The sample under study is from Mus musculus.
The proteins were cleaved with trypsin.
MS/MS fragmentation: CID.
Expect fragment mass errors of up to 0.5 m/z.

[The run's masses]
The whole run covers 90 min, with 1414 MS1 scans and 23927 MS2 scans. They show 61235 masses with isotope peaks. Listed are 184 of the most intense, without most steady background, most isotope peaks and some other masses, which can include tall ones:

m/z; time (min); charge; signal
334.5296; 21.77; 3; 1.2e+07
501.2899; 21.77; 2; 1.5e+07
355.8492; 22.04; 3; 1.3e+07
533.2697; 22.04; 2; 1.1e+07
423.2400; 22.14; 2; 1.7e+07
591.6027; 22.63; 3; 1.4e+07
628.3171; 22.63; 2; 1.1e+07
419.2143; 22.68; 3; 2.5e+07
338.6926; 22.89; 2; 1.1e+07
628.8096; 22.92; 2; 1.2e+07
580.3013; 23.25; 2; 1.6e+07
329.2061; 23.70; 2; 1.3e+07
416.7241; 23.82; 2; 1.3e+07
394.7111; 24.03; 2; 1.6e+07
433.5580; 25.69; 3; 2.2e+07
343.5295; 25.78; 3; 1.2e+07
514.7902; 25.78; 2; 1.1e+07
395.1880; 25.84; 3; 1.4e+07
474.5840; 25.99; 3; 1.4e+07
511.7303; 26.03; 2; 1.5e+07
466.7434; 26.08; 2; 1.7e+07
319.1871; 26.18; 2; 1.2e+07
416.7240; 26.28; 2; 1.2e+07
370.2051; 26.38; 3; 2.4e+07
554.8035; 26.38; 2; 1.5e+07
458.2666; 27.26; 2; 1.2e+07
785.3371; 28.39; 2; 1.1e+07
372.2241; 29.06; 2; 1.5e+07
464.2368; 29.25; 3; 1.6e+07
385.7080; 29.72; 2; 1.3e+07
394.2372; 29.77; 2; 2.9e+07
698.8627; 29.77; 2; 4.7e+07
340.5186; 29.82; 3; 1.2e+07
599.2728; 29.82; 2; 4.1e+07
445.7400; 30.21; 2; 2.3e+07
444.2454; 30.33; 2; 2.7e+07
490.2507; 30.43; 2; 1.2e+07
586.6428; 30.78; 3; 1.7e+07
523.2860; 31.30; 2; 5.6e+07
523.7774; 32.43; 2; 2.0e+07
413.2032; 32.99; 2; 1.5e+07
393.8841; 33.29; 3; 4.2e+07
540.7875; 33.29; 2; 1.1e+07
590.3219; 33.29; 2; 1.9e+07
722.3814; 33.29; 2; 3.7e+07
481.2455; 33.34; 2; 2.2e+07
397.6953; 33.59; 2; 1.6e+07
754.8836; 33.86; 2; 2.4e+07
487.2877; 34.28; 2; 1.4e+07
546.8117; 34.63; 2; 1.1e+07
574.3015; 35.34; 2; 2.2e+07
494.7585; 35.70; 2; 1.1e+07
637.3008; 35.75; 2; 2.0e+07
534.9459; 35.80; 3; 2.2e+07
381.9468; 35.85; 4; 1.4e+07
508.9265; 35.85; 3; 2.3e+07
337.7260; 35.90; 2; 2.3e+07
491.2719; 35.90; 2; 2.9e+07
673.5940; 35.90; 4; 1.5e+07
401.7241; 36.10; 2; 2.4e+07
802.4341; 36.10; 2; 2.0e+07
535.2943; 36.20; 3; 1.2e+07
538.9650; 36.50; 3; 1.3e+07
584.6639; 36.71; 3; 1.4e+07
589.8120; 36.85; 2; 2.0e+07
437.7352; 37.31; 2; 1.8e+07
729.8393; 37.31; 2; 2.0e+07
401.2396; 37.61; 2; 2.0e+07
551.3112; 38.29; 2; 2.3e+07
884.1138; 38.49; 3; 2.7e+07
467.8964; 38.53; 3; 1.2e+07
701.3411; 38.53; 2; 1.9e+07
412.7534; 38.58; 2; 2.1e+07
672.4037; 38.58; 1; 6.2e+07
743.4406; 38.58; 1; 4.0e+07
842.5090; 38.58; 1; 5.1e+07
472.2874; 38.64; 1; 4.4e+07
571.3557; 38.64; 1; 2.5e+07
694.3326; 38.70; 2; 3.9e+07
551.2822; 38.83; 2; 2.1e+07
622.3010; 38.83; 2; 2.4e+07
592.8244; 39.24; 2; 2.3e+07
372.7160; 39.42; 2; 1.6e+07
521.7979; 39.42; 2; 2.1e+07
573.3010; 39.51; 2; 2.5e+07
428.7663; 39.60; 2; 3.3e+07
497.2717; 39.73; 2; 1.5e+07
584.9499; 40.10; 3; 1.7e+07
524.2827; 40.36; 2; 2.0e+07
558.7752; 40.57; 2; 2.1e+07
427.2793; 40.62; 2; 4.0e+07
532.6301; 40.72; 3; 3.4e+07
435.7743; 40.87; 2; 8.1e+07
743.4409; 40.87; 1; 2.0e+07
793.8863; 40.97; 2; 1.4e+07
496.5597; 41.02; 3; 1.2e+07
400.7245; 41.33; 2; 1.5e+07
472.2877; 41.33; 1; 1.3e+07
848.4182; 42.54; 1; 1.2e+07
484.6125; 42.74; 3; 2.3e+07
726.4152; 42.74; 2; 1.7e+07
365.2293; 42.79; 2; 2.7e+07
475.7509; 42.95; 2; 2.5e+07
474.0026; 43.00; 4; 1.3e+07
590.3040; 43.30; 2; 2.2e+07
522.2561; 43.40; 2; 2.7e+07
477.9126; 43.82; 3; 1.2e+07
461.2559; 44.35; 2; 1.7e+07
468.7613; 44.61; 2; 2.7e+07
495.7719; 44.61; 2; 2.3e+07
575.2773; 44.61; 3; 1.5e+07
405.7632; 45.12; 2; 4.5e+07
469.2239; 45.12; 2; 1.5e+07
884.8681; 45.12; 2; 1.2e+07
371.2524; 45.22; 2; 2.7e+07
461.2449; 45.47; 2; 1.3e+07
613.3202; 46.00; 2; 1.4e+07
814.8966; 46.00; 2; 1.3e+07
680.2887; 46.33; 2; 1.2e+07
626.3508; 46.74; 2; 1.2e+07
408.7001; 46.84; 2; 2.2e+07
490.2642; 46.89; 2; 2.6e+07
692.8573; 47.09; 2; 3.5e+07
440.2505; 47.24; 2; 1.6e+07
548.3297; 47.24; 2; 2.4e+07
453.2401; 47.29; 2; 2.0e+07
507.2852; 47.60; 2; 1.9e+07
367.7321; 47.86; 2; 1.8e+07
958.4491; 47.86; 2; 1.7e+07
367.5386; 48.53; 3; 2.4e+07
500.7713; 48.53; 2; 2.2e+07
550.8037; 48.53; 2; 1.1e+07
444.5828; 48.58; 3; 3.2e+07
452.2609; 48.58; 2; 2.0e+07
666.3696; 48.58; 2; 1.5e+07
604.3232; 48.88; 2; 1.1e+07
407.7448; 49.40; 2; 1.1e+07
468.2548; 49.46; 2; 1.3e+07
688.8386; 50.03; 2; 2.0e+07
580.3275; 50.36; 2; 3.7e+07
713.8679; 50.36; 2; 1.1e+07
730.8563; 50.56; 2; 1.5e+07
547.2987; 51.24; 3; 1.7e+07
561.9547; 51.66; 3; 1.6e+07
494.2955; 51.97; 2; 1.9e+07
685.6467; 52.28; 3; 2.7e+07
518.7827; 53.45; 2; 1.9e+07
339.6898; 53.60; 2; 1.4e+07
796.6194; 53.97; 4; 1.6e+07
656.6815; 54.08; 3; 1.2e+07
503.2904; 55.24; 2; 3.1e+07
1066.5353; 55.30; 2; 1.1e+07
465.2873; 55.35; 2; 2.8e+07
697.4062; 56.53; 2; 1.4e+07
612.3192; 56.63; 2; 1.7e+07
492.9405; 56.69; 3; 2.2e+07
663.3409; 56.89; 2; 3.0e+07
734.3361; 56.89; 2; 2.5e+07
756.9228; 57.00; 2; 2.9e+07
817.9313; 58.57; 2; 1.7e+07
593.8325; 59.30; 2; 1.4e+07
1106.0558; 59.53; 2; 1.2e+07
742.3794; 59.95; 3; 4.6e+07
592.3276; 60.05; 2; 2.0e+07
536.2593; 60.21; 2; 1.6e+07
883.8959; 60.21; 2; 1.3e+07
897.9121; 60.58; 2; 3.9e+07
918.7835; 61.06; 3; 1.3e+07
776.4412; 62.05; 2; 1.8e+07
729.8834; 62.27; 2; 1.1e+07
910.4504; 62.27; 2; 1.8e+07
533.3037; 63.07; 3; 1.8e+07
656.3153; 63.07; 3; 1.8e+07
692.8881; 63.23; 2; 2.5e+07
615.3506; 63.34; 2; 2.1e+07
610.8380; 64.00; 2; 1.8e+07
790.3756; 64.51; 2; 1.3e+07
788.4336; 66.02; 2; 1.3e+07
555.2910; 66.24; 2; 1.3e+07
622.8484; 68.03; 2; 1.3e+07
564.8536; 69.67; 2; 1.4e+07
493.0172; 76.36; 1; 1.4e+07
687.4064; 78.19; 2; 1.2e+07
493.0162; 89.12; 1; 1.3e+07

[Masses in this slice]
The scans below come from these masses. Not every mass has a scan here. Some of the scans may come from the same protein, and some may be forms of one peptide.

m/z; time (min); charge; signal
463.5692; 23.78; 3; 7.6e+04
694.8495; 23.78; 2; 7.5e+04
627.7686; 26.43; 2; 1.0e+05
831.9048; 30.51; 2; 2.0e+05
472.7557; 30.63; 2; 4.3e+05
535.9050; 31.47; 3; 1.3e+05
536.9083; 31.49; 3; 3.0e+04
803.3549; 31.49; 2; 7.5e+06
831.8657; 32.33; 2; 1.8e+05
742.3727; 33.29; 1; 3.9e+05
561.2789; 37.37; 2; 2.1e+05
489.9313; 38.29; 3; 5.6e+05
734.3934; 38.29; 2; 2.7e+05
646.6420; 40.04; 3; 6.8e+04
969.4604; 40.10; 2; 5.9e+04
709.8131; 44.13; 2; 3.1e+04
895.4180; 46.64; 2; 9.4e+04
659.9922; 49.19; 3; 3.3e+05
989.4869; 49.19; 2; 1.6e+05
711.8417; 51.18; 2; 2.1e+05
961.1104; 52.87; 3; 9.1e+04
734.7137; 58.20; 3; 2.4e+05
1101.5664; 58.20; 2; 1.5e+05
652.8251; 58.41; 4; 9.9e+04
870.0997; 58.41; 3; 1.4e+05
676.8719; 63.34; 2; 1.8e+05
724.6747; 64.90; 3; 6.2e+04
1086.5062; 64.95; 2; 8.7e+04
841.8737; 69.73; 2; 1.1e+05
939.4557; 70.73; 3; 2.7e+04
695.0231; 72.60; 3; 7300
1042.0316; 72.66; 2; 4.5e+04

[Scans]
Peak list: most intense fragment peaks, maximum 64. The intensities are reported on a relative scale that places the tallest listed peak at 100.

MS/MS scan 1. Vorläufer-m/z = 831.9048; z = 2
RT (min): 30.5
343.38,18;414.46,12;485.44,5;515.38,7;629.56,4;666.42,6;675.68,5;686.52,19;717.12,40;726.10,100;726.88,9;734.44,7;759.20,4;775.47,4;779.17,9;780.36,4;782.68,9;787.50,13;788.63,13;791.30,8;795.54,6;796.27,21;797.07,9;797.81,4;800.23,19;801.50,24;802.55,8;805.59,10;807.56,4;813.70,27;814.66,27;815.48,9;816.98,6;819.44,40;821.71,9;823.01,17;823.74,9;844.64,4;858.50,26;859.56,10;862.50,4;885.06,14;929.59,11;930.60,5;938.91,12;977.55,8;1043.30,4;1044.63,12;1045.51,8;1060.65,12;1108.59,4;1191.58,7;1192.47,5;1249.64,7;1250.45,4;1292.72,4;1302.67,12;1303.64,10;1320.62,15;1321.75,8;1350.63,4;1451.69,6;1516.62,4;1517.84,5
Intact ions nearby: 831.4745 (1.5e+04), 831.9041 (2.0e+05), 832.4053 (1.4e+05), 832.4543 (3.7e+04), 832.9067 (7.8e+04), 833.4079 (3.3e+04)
Potential peptides:
1. LVTGTM[Oxidation]DAGN[Deamidated]GGSAAPVK, very high
Ion assignments: 343.38 is y3, 414.46 is y4, 485.44 is y5, 629.56 is y7, 666.42 is y15-H2O^2, 686.52 is y8, 717.12 is y16-H2O^2, 726.10 is y16^2, 734.44 is b7, 775.47 is y17^2, 787.50 is b8-H2O, 801.50 is y9, 802.55 is y9 M+1, 805.59 is b8, 823.01 is p-H2O^2, 844.64 is b9-H2O, 858.50 is y10, 859.56 is y10 M+1, 862.50 is b9, 929.59 is y11, 930.60 is y11 M+1, 977.55 is b10, 1044.63 is y12, 1045.51 is y12 M+1, 1191.58 is y13, 1192.47 is y13 M+1, 1249.64 is b14, 1250.45 is b14 M+1, 1302.67 is b15-H2O, 1320.62 is b15, 1321.75 is b15 M+1

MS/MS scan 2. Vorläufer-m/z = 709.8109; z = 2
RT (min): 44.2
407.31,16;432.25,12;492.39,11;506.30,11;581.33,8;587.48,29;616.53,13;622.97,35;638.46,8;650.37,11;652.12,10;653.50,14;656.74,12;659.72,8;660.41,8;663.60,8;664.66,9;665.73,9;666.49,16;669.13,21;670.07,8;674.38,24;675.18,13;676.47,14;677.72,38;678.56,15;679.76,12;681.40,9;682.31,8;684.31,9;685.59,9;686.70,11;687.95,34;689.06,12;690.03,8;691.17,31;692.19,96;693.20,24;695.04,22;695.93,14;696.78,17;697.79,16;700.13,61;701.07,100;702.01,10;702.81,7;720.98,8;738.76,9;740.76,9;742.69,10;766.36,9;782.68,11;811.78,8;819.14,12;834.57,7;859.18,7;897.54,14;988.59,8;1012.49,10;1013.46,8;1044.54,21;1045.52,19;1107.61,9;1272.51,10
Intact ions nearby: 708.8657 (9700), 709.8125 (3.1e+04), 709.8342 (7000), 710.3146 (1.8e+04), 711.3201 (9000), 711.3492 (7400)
Potential peptides:
1. SSAEM[Oxidation]EDFVLM[Oxidation]K, very high
Ion assignments: 407.31 is y3, 506.30 is y4, 587.48 is y9^2, 622.97 is y10^2, 653.50 is y5, 666.49 is y11^2, 701.07 is p-H2O^2, 766.36 is b7, 897.54 is y7, 1012.49 is b9, 1013.46 is b9 M+1, 1044.54 is y8, 1107.61 is b10-H2O, 1272.51 is b11

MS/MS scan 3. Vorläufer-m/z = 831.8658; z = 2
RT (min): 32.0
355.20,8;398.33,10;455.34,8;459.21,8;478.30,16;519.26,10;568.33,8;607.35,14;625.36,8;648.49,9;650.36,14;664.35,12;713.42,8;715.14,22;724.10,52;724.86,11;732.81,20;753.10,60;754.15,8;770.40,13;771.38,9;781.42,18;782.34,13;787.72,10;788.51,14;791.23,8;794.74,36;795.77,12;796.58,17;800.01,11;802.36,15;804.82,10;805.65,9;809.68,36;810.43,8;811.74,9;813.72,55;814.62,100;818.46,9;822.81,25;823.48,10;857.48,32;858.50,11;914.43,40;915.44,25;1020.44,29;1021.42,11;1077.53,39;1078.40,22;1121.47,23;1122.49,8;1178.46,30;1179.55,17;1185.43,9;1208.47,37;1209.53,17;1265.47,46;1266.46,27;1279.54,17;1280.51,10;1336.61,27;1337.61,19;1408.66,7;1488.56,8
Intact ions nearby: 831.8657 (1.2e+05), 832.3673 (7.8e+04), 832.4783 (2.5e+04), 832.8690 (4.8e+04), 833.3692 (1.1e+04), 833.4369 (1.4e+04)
Potential peptides: no reliable match

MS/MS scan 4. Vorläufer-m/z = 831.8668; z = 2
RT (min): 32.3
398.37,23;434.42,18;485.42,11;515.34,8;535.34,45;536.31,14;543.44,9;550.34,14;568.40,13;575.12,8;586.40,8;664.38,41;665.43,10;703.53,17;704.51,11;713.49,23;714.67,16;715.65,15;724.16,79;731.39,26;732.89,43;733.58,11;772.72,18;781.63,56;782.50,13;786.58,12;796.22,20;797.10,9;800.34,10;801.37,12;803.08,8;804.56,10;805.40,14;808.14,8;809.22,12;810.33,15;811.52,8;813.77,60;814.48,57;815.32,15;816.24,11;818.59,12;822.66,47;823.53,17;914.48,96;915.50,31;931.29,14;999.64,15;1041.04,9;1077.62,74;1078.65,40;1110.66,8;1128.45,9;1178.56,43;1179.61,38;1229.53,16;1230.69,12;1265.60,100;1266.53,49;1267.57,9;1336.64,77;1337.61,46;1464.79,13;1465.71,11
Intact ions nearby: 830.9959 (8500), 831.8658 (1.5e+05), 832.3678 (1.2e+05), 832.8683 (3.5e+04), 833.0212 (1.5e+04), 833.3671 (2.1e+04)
Potential peptides:
1. TPQASTYSYETSD[Carbamidomethyl]R, moderate
Ion assignments: 398.37 is b4, 434.42 is y3, 485.42 is b5, 535.34 is y4, 536.31 is y4 M+1, 568.40 is b6-H2O, 586.40 is b6, 664.38 is y5, 665.43 is y5 M+1, 731.39 is b7-H2O, 732.89 is y12^2, 781.63 is y13^2, 810.33 is y6-NH3, 811.52 is y6-NH3 M+1, 822.66 is p-H2O^2, 914.48 is y7, 915.50 is y7 M+1, 999.64 is b9, 1077.62 is y8, 1078.65 is y8 M+1, 1110.66 is b10-H2O, 1128.45 is b10, 1178.56 is y9, 1179.61 is y9 M+1, 1229.53 is b11, 1230.69 is b11 M+1, 1265.60 is y10, 1266.53 is y10 M+1, 1336.64 is y11, 1337.61 is y11 M+1, 1464.79 is y12, 1465.71 is y12 M+1

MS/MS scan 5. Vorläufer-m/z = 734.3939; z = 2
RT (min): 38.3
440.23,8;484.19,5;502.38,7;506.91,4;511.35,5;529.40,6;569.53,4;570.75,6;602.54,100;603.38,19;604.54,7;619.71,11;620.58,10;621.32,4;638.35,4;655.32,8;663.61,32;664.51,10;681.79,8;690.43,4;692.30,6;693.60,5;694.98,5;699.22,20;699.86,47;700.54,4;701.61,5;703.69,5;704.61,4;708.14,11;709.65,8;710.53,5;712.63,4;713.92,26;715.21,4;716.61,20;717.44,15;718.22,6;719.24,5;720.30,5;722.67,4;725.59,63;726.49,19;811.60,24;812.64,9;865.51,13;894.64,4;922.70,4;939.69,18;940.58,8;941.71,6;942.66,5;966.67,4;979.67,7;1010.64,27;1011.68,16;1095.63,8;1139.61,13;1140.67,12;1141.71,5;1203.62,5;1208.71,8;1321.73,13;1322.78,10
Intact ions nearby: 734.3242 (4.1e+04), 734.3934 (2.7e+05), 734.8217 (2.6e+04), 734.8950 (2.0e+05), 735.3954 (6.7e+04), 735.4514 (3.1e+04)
Potential peptides:
1. AASVEAQAHTELLK, very high
Ion assignments: 440.23 is b5-H2O, 502.38 is y4, 511.35 is b6-H2O, 529.40 is b6, 663.61 is y12^2, 699.22 is y13^2, 725.59 is p-H2O^2, 811.60 is y7, 812.64 is y7 M+1, 865.51 is b9, 939.69 is y8, 940.58 is y8 M+1, 966.67 is b10, 1010.64 is y9, 1011.68 is y9 M+1, 1095.63 is b11, 1139.61 is y10, 1208.71 is b12, 1321.73 is b13, 1322.78 is b13 M+1

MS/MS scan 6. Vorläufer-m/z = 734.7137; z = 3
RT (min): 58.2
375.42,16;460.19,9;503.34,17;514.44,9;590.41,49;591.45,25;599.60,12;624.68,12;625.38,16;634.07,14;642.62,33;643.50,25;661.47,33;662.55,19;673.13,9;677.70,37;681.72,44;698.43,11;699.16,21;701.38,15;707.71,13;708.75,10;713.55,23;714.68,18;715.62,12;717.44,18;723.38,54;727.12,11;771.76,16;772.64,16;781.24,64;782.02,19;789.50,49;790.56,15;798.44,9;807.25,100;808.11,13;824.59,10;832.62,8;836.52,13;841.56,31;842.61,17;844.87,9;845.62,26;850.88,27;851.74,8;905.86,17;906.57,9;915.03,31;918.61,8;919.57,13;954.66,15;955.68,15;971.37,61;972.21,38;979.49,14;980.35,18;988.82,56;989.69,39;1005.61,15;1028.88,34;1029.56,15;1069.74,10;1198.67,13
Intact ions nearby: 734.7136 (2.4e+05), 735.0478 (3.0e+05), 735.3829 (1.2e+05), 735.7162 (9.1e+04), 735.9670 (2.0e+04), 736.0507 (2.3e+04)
Potential peptides:
1. LISSLQAQLDQSEQASQLDK, very high
Ion assignments: 375.42 is y3, 503.34 is y4, 514.44 is b5, 590.41 is y5, 591.45 is y5 M+1, 599.60 is b11^2, 634.07 is b12-H2O^2, 642.62 is b6 or b12^2, 661.47 is y6, 681.72 is y12^2, 698.43 is b13-H2O^2, 707.71 is b13^2, 713.55 is b7, 771.76 is b14^2, 781.24 is y14^2, 789.50 is y7, 790.56 is y7 M+1, 807.25 is b15^2, 824.59 is b8-NH3, 841.56 is b8, 842.61 is b8 M+1, 918.61 is y8, 954.66 is b9, 971.37 is b18^2, 988.82 is y18^2, 1005.61 is y9, 1028.88 is b19^2, 1069.74 is b10

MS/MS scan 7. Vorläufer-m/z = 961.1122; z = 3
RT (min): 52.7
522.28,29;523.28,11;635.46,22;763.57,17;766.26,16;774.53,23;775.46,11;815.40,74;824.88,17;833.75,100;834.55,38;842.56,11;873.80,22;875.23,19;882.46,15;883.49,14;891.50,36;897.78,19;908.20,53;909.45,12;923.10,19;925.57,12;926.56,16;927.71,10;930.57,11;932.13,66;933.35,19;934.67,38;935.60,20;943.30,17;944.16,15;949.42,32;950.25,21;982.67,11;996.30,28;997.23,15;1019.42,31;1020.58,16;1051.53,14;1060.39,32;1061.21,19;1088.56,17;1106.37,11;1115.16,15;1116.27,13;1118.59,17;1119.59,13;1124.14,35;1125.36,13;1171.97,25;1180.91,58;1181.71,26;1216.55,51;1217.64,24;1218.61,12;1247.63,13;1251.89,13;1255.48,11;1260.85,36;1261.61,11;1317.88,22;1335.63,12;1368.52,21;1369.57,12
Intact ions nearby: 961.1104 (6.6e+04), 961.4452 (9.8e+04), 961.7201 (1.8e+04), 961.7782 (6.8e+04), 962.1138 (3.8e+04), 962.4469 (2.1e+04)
Potential peptides:
1. KSEPETTGEEQPSFSEVQQQLC[Carbamidomethyl]NTK, very high
Ion assignments: 522.28 is y4, 523.28 is y4 M+1, 635.46 is y5, 763.57 is y6, 774.53 is b14^2, 833.75 is y14^2, 882.46 is b16^2, 891.50 is y7, 897.78 is y15^2, 923.10 is b17-H2O^2, 932.13 is b17^2, 996.30 is b18^2, 1019.42 is y8, 1020.58 is y8 M+1, 1060.39 is b19^2, 1088.56 is b10, 1115.16 is b20-H2O^2, 1118.59 is y9, 1119.59 is y9 M+1, 1124.14 is b20^2, 1180.91 is b21^2, 1216.55 is b11, 1217.64 is b11 M+1, 1247.63 is y10, 1260.85 is b22^2, 1317.88 is b23^2

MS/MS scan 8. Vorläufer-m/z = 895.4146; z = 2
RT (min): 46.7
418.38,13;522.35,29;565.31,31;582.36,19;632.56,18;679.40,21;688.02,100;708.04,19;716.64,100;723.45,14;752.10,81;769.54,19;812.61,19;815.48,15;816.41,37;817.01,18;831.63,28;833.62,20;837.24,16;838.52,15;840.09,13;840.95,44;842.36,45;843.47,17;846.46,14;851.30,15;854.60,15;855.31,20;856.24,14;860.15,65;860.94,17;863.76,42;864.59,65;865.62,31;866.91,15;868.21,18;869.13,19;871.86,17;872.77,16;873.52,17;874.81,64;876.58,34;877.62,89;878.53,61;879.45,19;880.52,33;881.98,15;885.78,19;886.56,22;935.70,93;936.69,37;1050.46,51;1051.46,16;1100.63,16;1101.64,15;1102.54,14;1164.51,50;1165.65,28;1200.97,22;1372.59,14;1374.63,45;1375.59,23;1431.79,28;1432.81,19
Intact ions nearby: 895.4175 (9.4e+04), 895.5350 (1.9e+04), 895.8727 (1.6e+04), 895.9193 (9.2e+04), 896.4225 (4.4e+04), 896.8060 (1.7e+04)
Potential peptides:
1. ASEAGPLNDAGM[Oxidation]ELSSPK, very high
Ion assignments: 418.38 is y4, 688.02 is y13^2, 716.64 is y14^2, 723.45 is b8-NH3, 752.10 is y15^2, 816.41 is y16^2, 838.52 is b9-NH3, 846.46 is y8-H2O, 855.31 is b9, 856.24 is b9 M+1, 860.15 is y17^2, 864.59 is y8, 865.62 is y8 M+1, 886.56 is p-H2O^2, 935.70 is y9, 936.69 is y9 M+1, 1050.46 is y10, 1051.46 is y10 M+1, 1164.51 is y11, 1165.65 is y11 M+1, 1372.59 is b14, 1374.63 is y13, 1375.59 is y13 M+1, 1431.79 is y14, 1432.81 is y14 M+1

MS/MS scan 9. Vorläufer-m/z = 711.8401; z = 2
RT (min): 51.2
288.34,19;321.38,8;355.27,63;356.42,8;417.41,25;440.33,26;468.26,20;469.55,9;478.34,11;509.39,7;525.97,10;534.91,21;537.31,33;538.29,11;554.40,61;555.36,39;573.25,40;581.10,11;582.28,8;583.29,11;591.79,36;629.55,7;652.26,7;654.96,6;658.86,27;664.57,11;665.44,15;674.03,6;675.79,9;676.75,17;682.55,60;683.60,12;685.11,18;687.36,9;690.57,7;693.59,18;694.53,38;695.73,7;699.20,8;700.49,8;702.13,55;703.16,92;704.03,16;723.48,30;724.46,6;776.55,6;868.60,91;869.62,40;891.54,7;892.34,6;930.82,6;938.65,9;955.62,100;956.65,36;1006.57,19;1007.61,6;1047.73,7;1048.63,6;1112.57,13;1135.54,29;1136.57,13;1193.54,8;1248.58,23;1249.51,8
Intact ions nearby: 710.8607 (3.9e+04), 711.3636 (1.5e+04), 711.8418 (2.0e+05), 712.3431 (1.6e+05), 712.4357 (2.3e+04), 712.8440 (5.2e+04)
Potential peptides:
1. [Gln->pyro-Glu]-QENLSWQHELR, very high
Ion assignments: 288.34 is y2, 355.27 is b3, 356.42 is b3 M+1, 417.41 is y3, 440.33 is a4, 468.26 is b4, 469.55 is y7-H2O^2, 478.34 is y7^2, 525.97 is y8-H2O^2, 534.91 is y8^2, 537.31 is b5-H2O, 538.29 is b5-H2O M+1, 554.40 is y4, 591.79 is y9^2, 664.57 is y5-H2O, 665.44 is y5-NH3, 682.55 is y5, 683.60 is y5 M+1, 703.16 is p-H2O^2, 723.48 is b6-H2O, 868.60 is y6, 869.62 is y6 M+1, 938.65 is y7-NH3, 955.62 is y7, 956.65 is y7 M+1, 1006.57 is b8, 1007.61 is b8 M+1, 1135.54 is b9, 1136.57 is b9 M+1, 1248.58 is b10, 1249.51 is b10 M+1

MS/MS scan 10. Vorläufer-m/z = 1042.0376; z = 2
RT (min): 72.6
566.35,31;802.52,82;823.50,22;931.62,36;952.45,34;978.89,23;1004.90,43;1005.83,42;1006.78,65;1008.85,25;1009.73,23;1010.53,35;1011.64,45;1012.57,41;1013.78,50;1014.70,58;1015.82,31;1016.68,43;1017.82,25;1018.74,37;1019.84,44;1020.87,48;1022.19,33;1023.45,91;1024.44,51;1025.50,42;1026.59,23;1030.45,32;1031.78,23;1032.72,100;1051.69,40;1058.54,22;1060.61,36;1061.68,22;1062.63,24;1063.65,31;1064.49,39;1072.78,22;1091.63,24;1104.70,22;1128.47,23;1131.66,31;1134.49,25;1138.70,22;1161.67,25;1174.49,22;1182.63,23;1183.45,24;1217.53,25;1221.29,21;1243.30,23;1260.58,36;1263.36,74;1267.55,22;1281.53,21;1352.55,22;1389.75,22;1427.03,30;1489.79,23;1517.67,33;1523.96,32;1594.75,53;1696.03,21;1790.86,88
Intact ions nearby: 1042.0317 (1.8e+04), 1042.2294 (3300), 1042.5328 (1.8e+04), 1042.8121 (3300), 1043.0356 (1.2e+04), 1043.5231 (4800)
Potential peptides:
1. [Gln->pyro-Glu]-QIDLLQEEVTENQATIQK, high
Ion assignments: 566.35 is b5, 802.52 is y7, 823.50 is b7, 931.62 is y8, 952.45 is b8, 1032.72 is y9, 1051.69 is b9, 1131.66 is y10, 1134.49 is b10-H2O, 1260.58 is y11, 1281.53 is b11, 1389.75 is y12, 1517.67 is y13, 1523.96 is b13, 1594.75 is b14, 1696.03 is b15

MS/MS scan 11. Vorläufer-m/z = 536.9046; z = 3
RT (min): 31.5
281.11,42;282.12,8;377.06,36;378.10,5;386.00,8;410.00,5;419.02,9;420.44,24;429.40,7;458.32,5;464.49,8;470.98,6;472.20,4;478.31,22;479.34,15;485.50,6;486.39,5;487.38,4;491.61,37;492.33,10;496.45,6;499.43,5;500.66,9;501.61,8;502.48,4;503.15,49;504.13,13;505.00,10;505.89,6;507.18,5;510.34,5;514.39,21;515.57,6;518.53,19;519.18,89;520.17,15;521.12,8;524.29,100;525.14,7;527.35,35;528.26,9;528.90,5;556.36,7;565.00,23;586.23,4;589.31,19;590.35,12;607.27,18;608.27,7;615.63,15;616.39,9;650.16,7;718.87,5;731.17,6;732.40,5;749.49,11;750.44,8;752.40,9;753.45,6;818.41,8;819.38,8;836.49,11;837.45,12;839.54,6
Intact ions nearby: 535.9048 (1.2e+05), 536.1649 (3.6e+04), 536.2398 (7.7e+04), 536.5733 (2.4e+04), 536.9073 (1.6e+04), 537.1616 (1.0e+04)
Potential peptides:
1. TPQ[Deamidated]ASTYSYETSDR with an M+2 precursor, low
2. TPQASTYSYETSDR with an M+3 precursor, very low
A deamidated peptide is hard to tell from a heavier isotope of the unmodified one.
Ion assignments, taking the likeliest candidate: 377.06 is y3, 378.10 is y3 M+1, 429.40 is y7^2, 478.31 is y4, 491.61 is b9-H2O^2, 500.66 is b9^2, 589.31 is y5-H2O, 607.27 is y5, 608.27 is y5 M+1, 752.40 is y6-H2O, 837.45 is b8

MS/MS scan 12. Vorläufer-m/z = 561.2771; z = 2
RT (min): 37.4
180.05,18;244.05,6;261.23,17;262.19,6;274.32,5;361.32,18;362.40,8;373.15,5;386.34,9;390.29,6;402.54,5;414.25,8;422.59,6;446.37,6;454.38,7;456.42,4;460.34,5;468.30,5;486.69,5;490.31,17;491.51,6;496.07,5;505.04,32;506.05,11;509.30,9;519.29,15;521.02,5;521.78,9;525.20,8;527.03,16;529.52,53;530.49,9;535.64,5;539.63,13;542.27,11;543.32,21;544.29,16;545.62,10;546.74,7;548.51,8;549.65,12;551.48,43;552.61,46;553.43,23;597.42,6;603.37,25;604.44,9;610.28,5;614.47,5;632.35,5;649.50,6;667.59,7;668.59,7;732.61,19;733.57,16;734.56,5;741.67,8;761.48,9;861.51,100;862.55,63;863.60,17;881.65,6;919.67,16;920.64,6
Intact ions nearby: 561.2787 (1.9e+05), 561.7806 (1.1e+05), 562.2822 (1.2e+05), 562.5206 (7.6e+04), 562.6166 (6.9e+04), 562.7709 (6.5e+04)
Potential peptides:
1. LM[Oxidation]EELESVR, very high
Ion assignments: 261.23 is b2, 274.32 is y2, 361.32 is y3, 390.29 is b3, 490.31 is y4, 505.04 is y8^2, 519.29 is b4, 552.61 is p-H2O^2, 603.37 is y5, 604.44 is y5 M+1, 614.47 is b5-H2O, 632.35 is b5, 761.48 is b6, 861.51 is y7, 862.55 is y7 M+1

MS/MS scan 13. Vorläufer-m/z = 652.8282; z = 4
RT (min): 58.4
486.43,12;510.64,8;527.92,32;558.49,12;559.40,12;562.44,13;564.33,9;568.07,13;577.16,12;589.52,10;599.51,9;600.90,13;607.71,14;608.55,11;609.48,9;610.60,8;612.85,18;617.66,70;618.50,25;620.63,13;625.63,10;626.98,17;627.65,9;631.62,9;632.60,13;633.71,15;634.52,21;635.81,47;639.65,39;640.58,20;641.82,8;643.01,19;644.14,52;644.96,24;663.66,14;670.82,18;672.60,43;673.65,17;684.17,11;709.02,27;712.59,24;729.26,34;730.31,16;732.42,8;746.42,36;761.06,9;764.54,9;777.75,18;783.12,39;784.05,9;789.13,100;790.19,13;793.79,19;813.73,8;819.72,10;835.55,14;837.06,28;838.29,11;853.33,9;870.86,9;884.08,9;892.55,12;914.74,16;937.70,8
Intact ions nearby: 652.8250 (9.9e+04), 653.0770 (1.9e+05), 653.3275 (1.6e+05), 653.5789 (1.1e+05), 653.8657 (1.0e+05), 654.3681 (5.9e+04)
Potential peptides:
1. DEQLLHLSSELESSHNQVQSISK, very high
Ion assignments: 562.44 is y5, 672.60 is y12^2, 729.26 is y13^2, 732.42 is b13-H2O^2, 746.42 is y20^3, 789.13 is y21^3 or y7, 837.06 is y15^2

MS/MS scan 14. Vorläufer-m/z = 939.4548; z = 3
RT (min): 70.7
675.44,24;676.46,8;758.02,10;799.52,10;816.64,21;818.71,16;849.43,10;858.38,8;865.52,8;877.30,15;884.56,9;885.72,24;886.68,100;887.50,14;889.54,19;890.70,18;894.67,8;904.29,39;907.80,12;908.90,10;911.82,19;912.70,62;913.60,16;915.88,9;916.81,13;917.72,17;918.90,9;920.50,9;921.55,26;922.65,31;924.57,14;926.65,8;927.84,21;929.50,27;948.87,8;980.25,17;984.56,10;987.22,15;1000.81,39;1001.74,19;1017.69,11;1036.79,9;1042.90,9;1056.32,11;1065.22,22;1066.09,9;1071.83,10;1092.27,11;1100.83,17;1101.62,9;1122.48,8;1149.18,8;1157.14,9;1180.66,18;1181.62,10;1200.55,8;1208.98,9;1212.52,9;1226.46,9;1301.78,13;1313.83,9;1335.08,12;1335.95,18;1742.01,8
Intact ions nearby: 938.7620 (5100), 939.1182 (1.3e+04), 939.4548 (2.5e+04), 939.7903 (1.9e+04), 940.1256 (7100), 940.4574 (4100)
Potential peptides:
1. LM[Oxidation]NQLAELN[Deamidated]GSIGNYYQDVTDAQIK with an M+1 precursor, moderate
Ion assignments: 675.44 is y6, 676.46 is y6 M+1, 758.02 is y13^2, 818.71 is b15^2, 858.38 is y15^2, 886.68 is y16^2, 889.54 is y8, 929.50 is b8, 1000.81 is y18^2, 1017.69 is y9, 1065.22 is y19^2, 1100.83 is y20^2, 1157.14 is y21^2, 1180.66 is y10, 1181.62 is y10 M+1, 1301.78 is b12

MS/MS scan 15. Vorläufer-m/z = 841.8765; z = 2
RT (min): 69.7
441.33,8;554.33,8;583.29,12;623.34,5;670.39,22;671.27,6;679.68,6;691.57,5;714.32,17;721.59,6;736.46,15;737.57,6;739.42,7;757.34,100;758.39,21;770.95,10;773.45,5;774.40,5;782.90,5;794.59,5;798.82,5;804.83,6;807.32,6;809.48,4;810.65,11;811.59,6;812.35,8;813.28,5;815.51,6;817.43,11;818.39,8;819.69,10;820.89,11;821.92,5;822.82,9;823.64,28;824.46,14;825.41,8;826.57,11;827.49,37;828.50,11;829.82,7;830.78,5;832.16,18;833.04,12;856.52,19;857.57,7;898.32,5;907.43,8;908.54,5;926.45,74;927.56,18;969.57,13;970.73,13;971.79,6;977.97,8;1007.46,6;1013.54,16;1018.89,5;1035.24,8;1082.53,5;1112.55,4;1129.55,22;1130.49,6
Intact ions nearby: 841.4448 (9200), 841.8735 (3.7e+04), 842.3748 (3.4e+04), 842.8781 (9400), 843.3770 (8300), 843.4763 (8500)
Potential peptides:
1. [Gln->pyro-Glu]-QDVDLC[Carbamidomethyl]LVSSC[Carbamidomethyl]EFK, very high
Ion assignments: 441.33 is b4, 554.33 is b5, 583.29 is y4, 670.39 is y5, 671.27 is y5 M+1, 714.32 is b6, 739.42 is y6-H2O, 757.34 is y6, 758.39 is y6 M+1, 809.48 is b7-H2O, 827.49 is b7, 828.50 is b7 M+1, 856.52 is y7, 857.57 is y7 M+1, 926.45 is b8, 927.56 is b8 M+1, 969.57 is y8, 1013.54 is b9, 1082.53 is b10-H2O, 1112.55 is y9-NH3, 1129.55 is y9, 1130.49 is y9 M+1

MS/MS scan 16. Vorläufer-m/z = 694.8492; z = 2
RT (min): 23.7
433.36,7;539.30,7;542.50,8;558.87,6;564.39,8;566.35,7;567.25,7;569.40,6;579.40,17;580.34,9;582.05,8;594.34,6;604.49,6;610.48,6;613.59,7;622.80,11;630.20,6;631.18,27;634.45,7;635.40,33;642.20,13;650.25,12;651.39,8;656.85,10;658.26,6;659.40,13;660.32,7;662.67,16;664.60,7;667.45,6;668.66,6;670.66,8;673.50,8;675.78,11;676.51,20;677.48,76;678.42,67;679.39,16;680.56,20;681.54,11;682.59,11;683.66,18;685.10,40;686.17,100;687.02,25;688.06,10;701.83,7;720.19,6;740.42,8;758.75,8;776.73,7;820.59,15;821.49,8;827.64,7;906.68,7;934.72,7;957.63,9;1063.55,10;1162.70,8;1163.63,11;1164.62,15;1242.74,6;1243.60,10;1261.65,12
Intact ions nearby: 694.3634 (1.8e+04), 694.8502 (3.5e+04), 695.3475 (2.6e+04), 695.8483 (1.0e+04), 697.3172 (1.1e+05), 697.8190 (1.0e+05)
Potential peptides:
1. KPTELEEETNAK, very high
Ion assignments: 433.36 is y4, 569.40 is b5, 686.17 is p-H2O^2, 820.59 is y7, 821.49 is y7 M+1, 1163.63 is y10, 1243.60 is y11-NH3

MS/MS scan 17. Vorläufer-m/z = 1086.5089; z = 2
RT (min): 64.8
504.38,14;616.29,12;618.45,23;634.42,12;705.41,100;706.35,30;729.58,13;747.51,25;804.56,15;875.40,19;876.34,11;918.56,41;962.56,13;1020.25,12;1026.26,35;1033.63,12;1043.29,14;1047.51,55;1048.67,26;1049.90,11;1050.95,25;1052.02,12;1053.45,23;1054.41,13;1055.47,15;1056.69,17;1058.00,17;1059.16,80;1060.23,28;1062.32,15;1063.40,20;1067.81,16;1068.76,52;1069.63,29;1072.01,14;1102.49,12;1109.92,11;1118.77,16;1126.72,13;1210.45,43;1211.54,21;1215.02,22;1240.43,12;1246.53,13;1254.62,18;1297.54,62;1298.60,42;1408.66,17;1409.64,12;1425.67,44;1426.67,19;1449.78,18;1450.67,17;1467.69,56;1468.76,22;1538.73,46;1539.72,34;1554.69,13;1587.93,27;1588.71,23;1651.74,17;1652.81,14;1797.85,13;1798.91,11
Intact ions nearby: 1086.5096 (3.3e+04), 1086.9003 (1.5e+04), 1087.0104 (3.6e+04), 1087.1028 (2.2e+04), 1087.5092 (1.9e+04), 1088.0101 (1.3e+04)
Potential peptides:
1. EYEVLLQSYENVSNEAER, very high
Ion assignments: 504.38 is y4, 616.29 is b5-H2O, 618.45 is y5, 634.42 is b5, 705.41 is y6, 706.35 is y6 M+1, 729.58 is b6-H2O, 747.51 is b6, 804.56 is y7, 875.40 is b7, 876.34 is b7 M+1, 918.56 is y8, 962.56 is b8, 1047.51 is y9, 1048.67 is y9 M+1, 1210.45 is y10, 1211.54 is y10 M+1, 1254.62 is b10, 1297.54 is y11, 1298.60 is y11 M+1, 1408.66 is y12-NH3, 1409.64 is y12-NH3 M+1, 1425.67 is y12, 1426.67 is y12 M+1, 1449.78 is b12-H2O, 1467.69 is b12, 1468.76 is b12 M+1, 1538.73 is y13, 1539.72 is y13 M+1, 1554.69 is b13, 1651.74 is y14 or b14-NH3, 1797.85 is b15, 1798.91 is b15 M+1

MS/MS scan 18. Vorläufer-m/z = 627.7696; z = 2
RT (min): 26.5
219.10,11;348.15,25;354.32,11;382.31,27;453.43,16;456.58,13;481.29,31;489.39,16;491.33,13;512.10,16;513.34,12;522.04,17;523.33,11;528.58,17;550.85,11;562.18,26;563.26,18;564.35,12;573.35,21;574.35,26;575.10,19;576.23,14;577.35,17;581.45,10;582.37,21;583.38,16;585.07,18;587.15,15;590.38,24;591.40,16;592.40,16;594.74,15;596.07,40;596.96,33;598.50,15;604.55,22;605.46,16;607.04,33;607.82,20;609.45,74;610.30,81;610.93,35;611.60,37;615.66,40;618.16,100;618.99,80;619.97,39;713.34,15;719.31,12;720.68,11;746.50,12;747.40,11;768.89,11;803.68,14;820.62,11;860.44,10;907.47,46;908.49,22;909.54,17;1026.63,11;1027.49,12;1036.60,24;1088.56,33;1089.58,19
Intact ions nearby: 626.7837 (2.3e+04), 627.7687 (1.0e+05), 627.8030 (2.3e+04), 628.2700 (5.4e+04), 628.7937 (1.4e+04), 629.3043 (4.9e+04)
Potential peptides:
1. M[Oxidation]AESTEWQEK, high
Ion assignments: 219.10 is b2, 348.15 is b3, 573.35 is y4-NH3, 590.38 is y4, 719.31 is y5, 820.62 is y6, 907.47 is y7, 908.49 is y7 M+1, 1036.60 is y8

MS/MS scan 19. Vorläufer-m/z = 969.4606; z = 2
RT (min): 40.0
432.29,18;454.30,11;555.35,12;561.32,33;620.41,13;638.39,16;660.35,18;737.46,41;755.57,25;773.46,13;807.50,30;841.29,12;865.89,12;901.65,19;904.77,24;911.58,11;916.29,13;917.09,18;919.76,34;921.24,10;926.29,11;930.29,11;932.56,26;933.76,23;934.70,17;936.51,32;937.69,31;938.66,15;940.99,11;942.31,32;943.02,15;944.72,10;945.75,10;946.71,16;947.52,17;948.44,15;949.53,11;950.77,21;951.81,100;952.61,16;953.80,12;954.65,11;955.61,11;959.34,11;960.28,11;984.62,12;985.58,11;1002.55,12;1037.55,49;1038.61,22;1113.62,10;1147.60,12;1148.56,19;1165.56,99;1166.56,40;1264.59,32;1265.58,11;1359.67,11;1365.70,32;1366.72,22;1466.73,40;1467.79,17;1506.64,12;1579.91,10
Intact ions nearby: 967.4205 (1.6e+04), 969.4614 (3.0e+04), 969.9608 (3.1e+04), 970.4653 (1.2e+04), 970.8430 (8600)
Potential peptides:
1. EQTLTTVQTEM[Oxidation]VEQER, very high
Ion assignments: 432.29 is y3, 454.30 is b4-H2O, 555.35 is b5-H2O, 561.32 is y4, 660.35 is y5, 773.46 is b7, 807.50 is y6, 901.65 is b8, 936.51 is y7, 984.62 is b9-H2O, 1002.55 is b9, 1037.55 is y8, 1038.61 is y8 M+1, 1113.62 is b10-H2O, 1147.60 is y9-H2O, 1148.56 is y9-NH3, 1165.56 is y9, 1166.56 is y9 M+1, 1264.59 is y10, 1265.58 is y10 M+1, 1359.67 is b12-H2O, 1365.70 is y11, 1366.72 is y11 M+1, 1466.73 is y12, 1467.79 is y12 M+1, 1506.64 is b13, 1579.91 is y13

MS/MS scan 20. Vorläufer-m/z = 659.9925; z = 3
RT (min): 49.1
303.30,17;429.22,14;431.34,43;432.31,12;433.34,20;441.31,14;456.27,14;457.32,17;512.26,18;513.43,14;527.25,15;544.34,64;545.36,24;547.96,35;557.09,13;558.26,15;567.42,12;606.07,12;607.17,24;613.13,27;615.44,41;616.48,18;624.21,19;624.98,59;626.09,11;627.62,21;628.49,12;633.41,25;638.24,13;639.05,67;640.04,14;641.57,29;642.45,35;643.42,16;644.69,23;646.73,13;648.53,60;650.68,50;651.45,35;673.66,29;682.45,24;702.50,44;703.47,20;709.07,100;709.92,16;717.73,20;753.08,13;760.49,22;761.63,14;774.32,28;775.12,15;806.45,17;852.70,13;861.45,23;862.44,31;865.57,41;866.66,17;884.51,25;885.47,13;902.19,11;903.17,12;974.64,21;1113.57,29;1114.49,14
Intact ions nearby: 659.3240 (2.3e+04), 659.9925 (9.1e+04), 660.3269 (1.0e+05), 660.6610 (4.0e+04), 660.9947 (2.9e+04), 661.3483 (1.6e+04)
Potential peptides:
1. AGQAQADLETQYSALQQR, very high
Ion assignments: 303.30 is y2, 431.34 is y3, 432.31 is y3 M+1, 433.34 is y7^2, 456.27 is b5, 527.25 is b6, 544.34 is y4, 545.36 is y4 M+1, 547.96 is y9^2, 615.44 is y5, 616.48 is y5 M+1, 639.05 is b12^2, 642.45 is b7, 643.42 is b7 M+1, 682.45 is b13^2, 702.50 is y6, 703.47 is y6 M+1, 709.07 is b14-H2O^2, 861.45 is y15^2, 865.57 is y7, 866.66 is y7 M+1, 884.51 is b9, 885.47 is b9 M+1, 1113.57 is b11, 1114.49 is b11 M+1

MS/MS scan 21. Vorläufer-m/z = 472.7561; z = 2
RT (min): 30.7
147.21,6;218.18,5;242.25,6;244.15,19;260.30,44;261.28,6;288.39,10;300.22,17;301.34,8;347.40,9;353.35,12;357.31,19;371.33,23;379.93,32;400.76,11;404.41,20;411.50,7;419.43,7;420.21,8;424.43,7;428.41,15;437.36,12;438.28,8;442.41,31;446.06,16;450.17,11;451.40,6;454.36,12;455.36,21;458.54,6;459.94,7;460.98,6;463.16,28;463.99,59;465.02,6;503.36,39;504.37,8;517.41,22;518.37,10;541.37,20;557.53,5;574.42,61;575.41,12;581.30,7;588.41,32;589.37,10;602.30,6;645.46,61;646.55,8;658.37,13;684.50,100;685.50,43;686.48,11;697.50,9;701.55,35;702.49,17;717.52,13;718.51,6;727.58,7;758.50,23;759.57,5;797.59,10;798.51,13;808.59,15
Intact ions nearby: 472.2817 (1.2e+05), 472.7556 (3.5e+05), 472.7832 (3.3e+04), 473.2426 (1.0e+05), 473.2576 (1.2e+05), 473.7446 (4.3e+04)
Potential peptides:
1. KNGQC[Carbamidomethyl]PLK, moderate
Ion assignments: 147.21 is y1, 242.25 is y2-H2O, 260.30 is y2, 300.22 is b3, 357.31 is y3, 428.41 is b4, 463.99 is p-H2O^2, 517.41 is y4, 518.37 is y4 M+1, 588.41 is b5, 589.37 is b5 M+1, 645.46 is y5, 646.55 is y5 M+1, 702.49 is y6, 798.51 is b7

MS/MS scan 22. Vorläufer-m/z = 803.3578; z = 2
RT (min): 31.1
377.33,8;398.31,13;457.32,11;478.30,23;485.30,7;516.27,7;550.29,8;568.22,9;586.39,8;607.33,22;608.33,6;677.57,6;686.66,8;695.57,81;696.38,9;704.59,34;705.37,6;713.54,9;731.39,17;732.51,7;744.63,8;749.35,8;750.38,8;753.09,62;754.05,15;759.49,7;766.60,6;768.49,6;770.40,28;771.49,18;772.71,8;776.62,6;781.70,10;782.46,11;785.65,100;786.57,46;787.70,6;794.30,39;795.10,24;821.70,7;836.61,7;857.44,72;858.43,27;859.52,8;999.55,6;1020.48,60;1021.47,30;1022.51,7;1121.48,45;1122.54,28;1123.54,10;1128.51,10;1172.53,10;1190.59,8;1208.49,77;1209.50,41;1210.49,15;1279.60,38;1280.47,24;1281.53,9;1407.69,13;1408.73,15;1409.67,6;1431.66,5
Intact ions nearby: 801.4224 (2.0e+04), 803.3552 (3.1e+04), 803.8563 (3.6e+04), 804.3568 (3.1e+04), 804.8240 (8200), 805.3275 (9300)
Potential peptides:
1. TPQASTYSYETSDR, very high
Ion assignments: 377.33 is y3, 398.31 is b4, 457.32 is a5, 478.30 is y4, 485.30 is b5, 568.22 is b6-H2O, 586.39 is b6, 607.33 is y5, 608.33 is y5 M+1, 704.59 is y12^2, 731.39 is b7-H2O, 749.35 is b7, 753.09 is y13^2, 770.40 is y6, 771.49 is y6 M+1, 794.30 is p-H2O^2, 836.61 is b8, 857.44 is y7, 858.43 is y7 M+1, 999.55 is b9, 1020.48 is y8, 1021.47 is y8 M+1, 1121.48 is y9, 1122.54 is y9 M+1, 1128.51 is b10, 1190.59 is y10-H2O, 1208.49 is y10, 1209.50 is y10 M+1, 1279.60 is y11, 1280.47 is y11 M+1, 1407.69 is y12, 1408.73 is y12 M+1, 1431.66 is b13

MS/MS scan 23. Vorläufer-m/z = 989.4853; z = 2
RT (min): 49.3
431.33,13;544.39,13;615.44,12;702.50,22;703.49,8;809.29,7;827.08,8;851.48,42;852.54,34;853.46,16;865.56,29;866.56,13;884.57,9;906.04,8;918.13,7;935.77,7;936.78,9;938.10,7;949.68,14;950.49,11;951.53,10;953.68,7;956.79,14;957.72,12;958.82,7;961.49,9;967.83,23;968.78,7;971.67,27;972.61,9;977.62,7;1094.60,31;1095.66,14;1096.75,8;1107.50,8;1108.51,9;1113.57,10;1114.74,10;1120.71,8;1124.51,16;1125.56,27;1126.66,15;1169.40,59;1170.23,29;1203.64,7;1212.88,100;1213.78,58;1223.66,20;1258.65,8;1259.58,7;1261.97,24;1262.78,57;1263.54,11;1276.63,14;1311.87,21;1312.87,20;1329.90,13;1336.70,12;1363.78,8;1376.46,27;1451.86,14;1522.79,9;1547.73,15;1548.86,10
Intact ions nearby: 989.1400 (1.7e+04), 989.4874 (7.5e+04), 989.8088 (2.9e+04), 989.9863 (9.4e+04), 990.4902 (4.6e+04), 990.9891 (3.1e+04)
The same neutral mass as scan 20, in a different charge state and at about the same time. The peaks in common include scan 20's b9, b11, y3, y4, y5, y6 and y7.
Potential peptides:
1. AGQAQADLETQYSALQQR, very high
Ion assignments: 431.33 is y3, 544.39 is y4, 615.44 is y5, 702.50 is y6, 703.49 is y6 M+1, 865.56 is y7, 866.56 is y7 M+1, 884.57 is b9, 1094.60 is y9, 1095.66 is y9 M+1, 1113.57 is b11, 1223.66 is y10, 1258.65 is b12-H2O, 1276.63 is b12, 1336.70 is y11, 1363.78 is b13, 1451.86 is y12, 1522.79 is y13, 1547.73 is b15, 1548.86 is b15 M+1

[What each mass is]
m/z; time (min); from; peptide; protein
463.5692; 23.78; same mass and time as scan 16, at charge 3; KPTELEEETNAK; Golgb1
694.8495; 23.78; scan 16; KPTELEEETNAK; Golgb1
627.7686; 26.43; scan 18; M[Oxidation]AESTEWQEK; Golgb1
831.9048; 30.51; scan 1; LVTGTM[Oxidation]DAGN[Deamidated]GGSAAPVK; Golgb1
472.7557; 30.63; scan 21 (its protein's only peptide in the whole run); KNGQC[Carbamidomethyl]PLK (uncertain); Thra, if the peptide is right (rests on one peptide)
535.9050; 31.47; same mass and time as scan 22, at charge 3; TPQASTYSYETSDR; Map1b
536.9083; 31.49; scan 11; TPQ[Deamidated]ASTYSYETSDR with an M+2 precursor (uncertain); Map1b
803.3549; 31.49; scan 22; TPQASTYSYETSDR; Map1b
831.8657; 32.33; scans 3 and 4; TPQASTYSYETSD[Carbamidomethyl]R (uncertain); Map1b, if the peptide is right
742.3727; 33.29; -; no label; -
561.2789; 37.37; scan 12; LM[Oxidation]EELESVR; Golgb1
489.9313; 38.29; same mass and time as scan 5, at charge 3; AASVEAQAHTELLK; Golgb1
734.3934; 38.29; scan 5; AASVEAQAHTELLK; Golgb1
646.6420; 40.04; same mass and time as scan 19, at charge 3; EQTLTTVQTEM[Oxidation]VEQER; Golgb1
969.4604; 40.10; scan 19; EQTLTTVQTEM[Oxidation]VEQER; Golgb1
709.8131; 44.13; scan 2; SSAEM[Oxidation]EDFVLM[Oxidation]K; Golgb1
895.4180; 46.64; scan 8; ASEAGPLNDAGM[Oxidation]ELSSPK; Golgb1
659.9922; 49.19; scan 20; AGQAQADLETQYSALQQR; Golgb1
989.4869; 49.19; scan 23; AGQAQADLETQYSALQQR; Golgb1
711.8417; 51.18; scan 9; [Gln->pyro-Glu]-QENLSWQHELR; Golgb1
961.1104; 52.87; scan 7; KSEPETTGEEQPSFSEVQQQLC[Carbamidomethyl]NTK; Golgb1
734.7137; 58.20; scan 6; LISSLQAQLDQSEQASQLDK; Golgb1
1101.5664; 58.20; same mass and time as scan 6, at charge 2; LISSLQAQLDQSEQASQLDK; Golgb1
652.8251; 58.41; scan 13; DEQLLHLSSELESSHNQVQSISK; Golgb1
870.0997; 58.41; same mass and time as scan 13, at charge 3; DEQLLHLSSELESSHNQVQSISK; Golgb1
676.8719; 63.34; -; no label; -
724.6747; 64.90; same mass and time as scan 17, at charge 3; EYEVLLQSYENVSNEAER; Golgb1
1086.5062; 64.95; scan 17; EYEVLLQSYENVSNEAER; Golgb1
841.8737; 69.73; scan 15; [Gln->pyro-Glu]-QDVDLC[Carbamidomethyl]LVSSC[Carbamidomethyl]EFK; Map1b
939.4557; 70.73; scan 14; LM[Oxidation]NQLAELN[Deamidated]GSIGNYYQDVTDAQIK with an M+1 precursor (uncertain); Golgb1, if the peptide is right
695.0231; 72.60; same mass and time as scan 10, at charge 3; [Gln->pyro-Glu]-QIDLLQEEVTENQATIQK; Golgb1
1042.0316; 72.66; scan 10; [Gln->pyro-Glu]-QIDLLQEEVTENQATIQK; Golgb1

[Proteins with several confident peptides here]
- Scans 1, 2, 5, 6, 7, 8, 9, 10, 12, 13, 16, 17, 18, 19, 20 and 23: 15 peptides of Golgb1 protein (Golgb1, B2RWW2). These scans cover residues 161-192, 360-377, 649-666, 1101-1136, 1347-1360, 1408-1423, 1456-1467, 1575-1583, 1587-1596, 1603-1620, 2793-2815, 2920-2930 and 3102-3126 of its 3238 residues. Scan 14 may belong here too.
- Scans 11, 15 and 22: 2 peptides of Microtubule-associated protein 1B (Map1b, P14873). These scans cover residues 2047-2060 and 2074-2087 of its 2464 residues. Scan 4 may belong here too.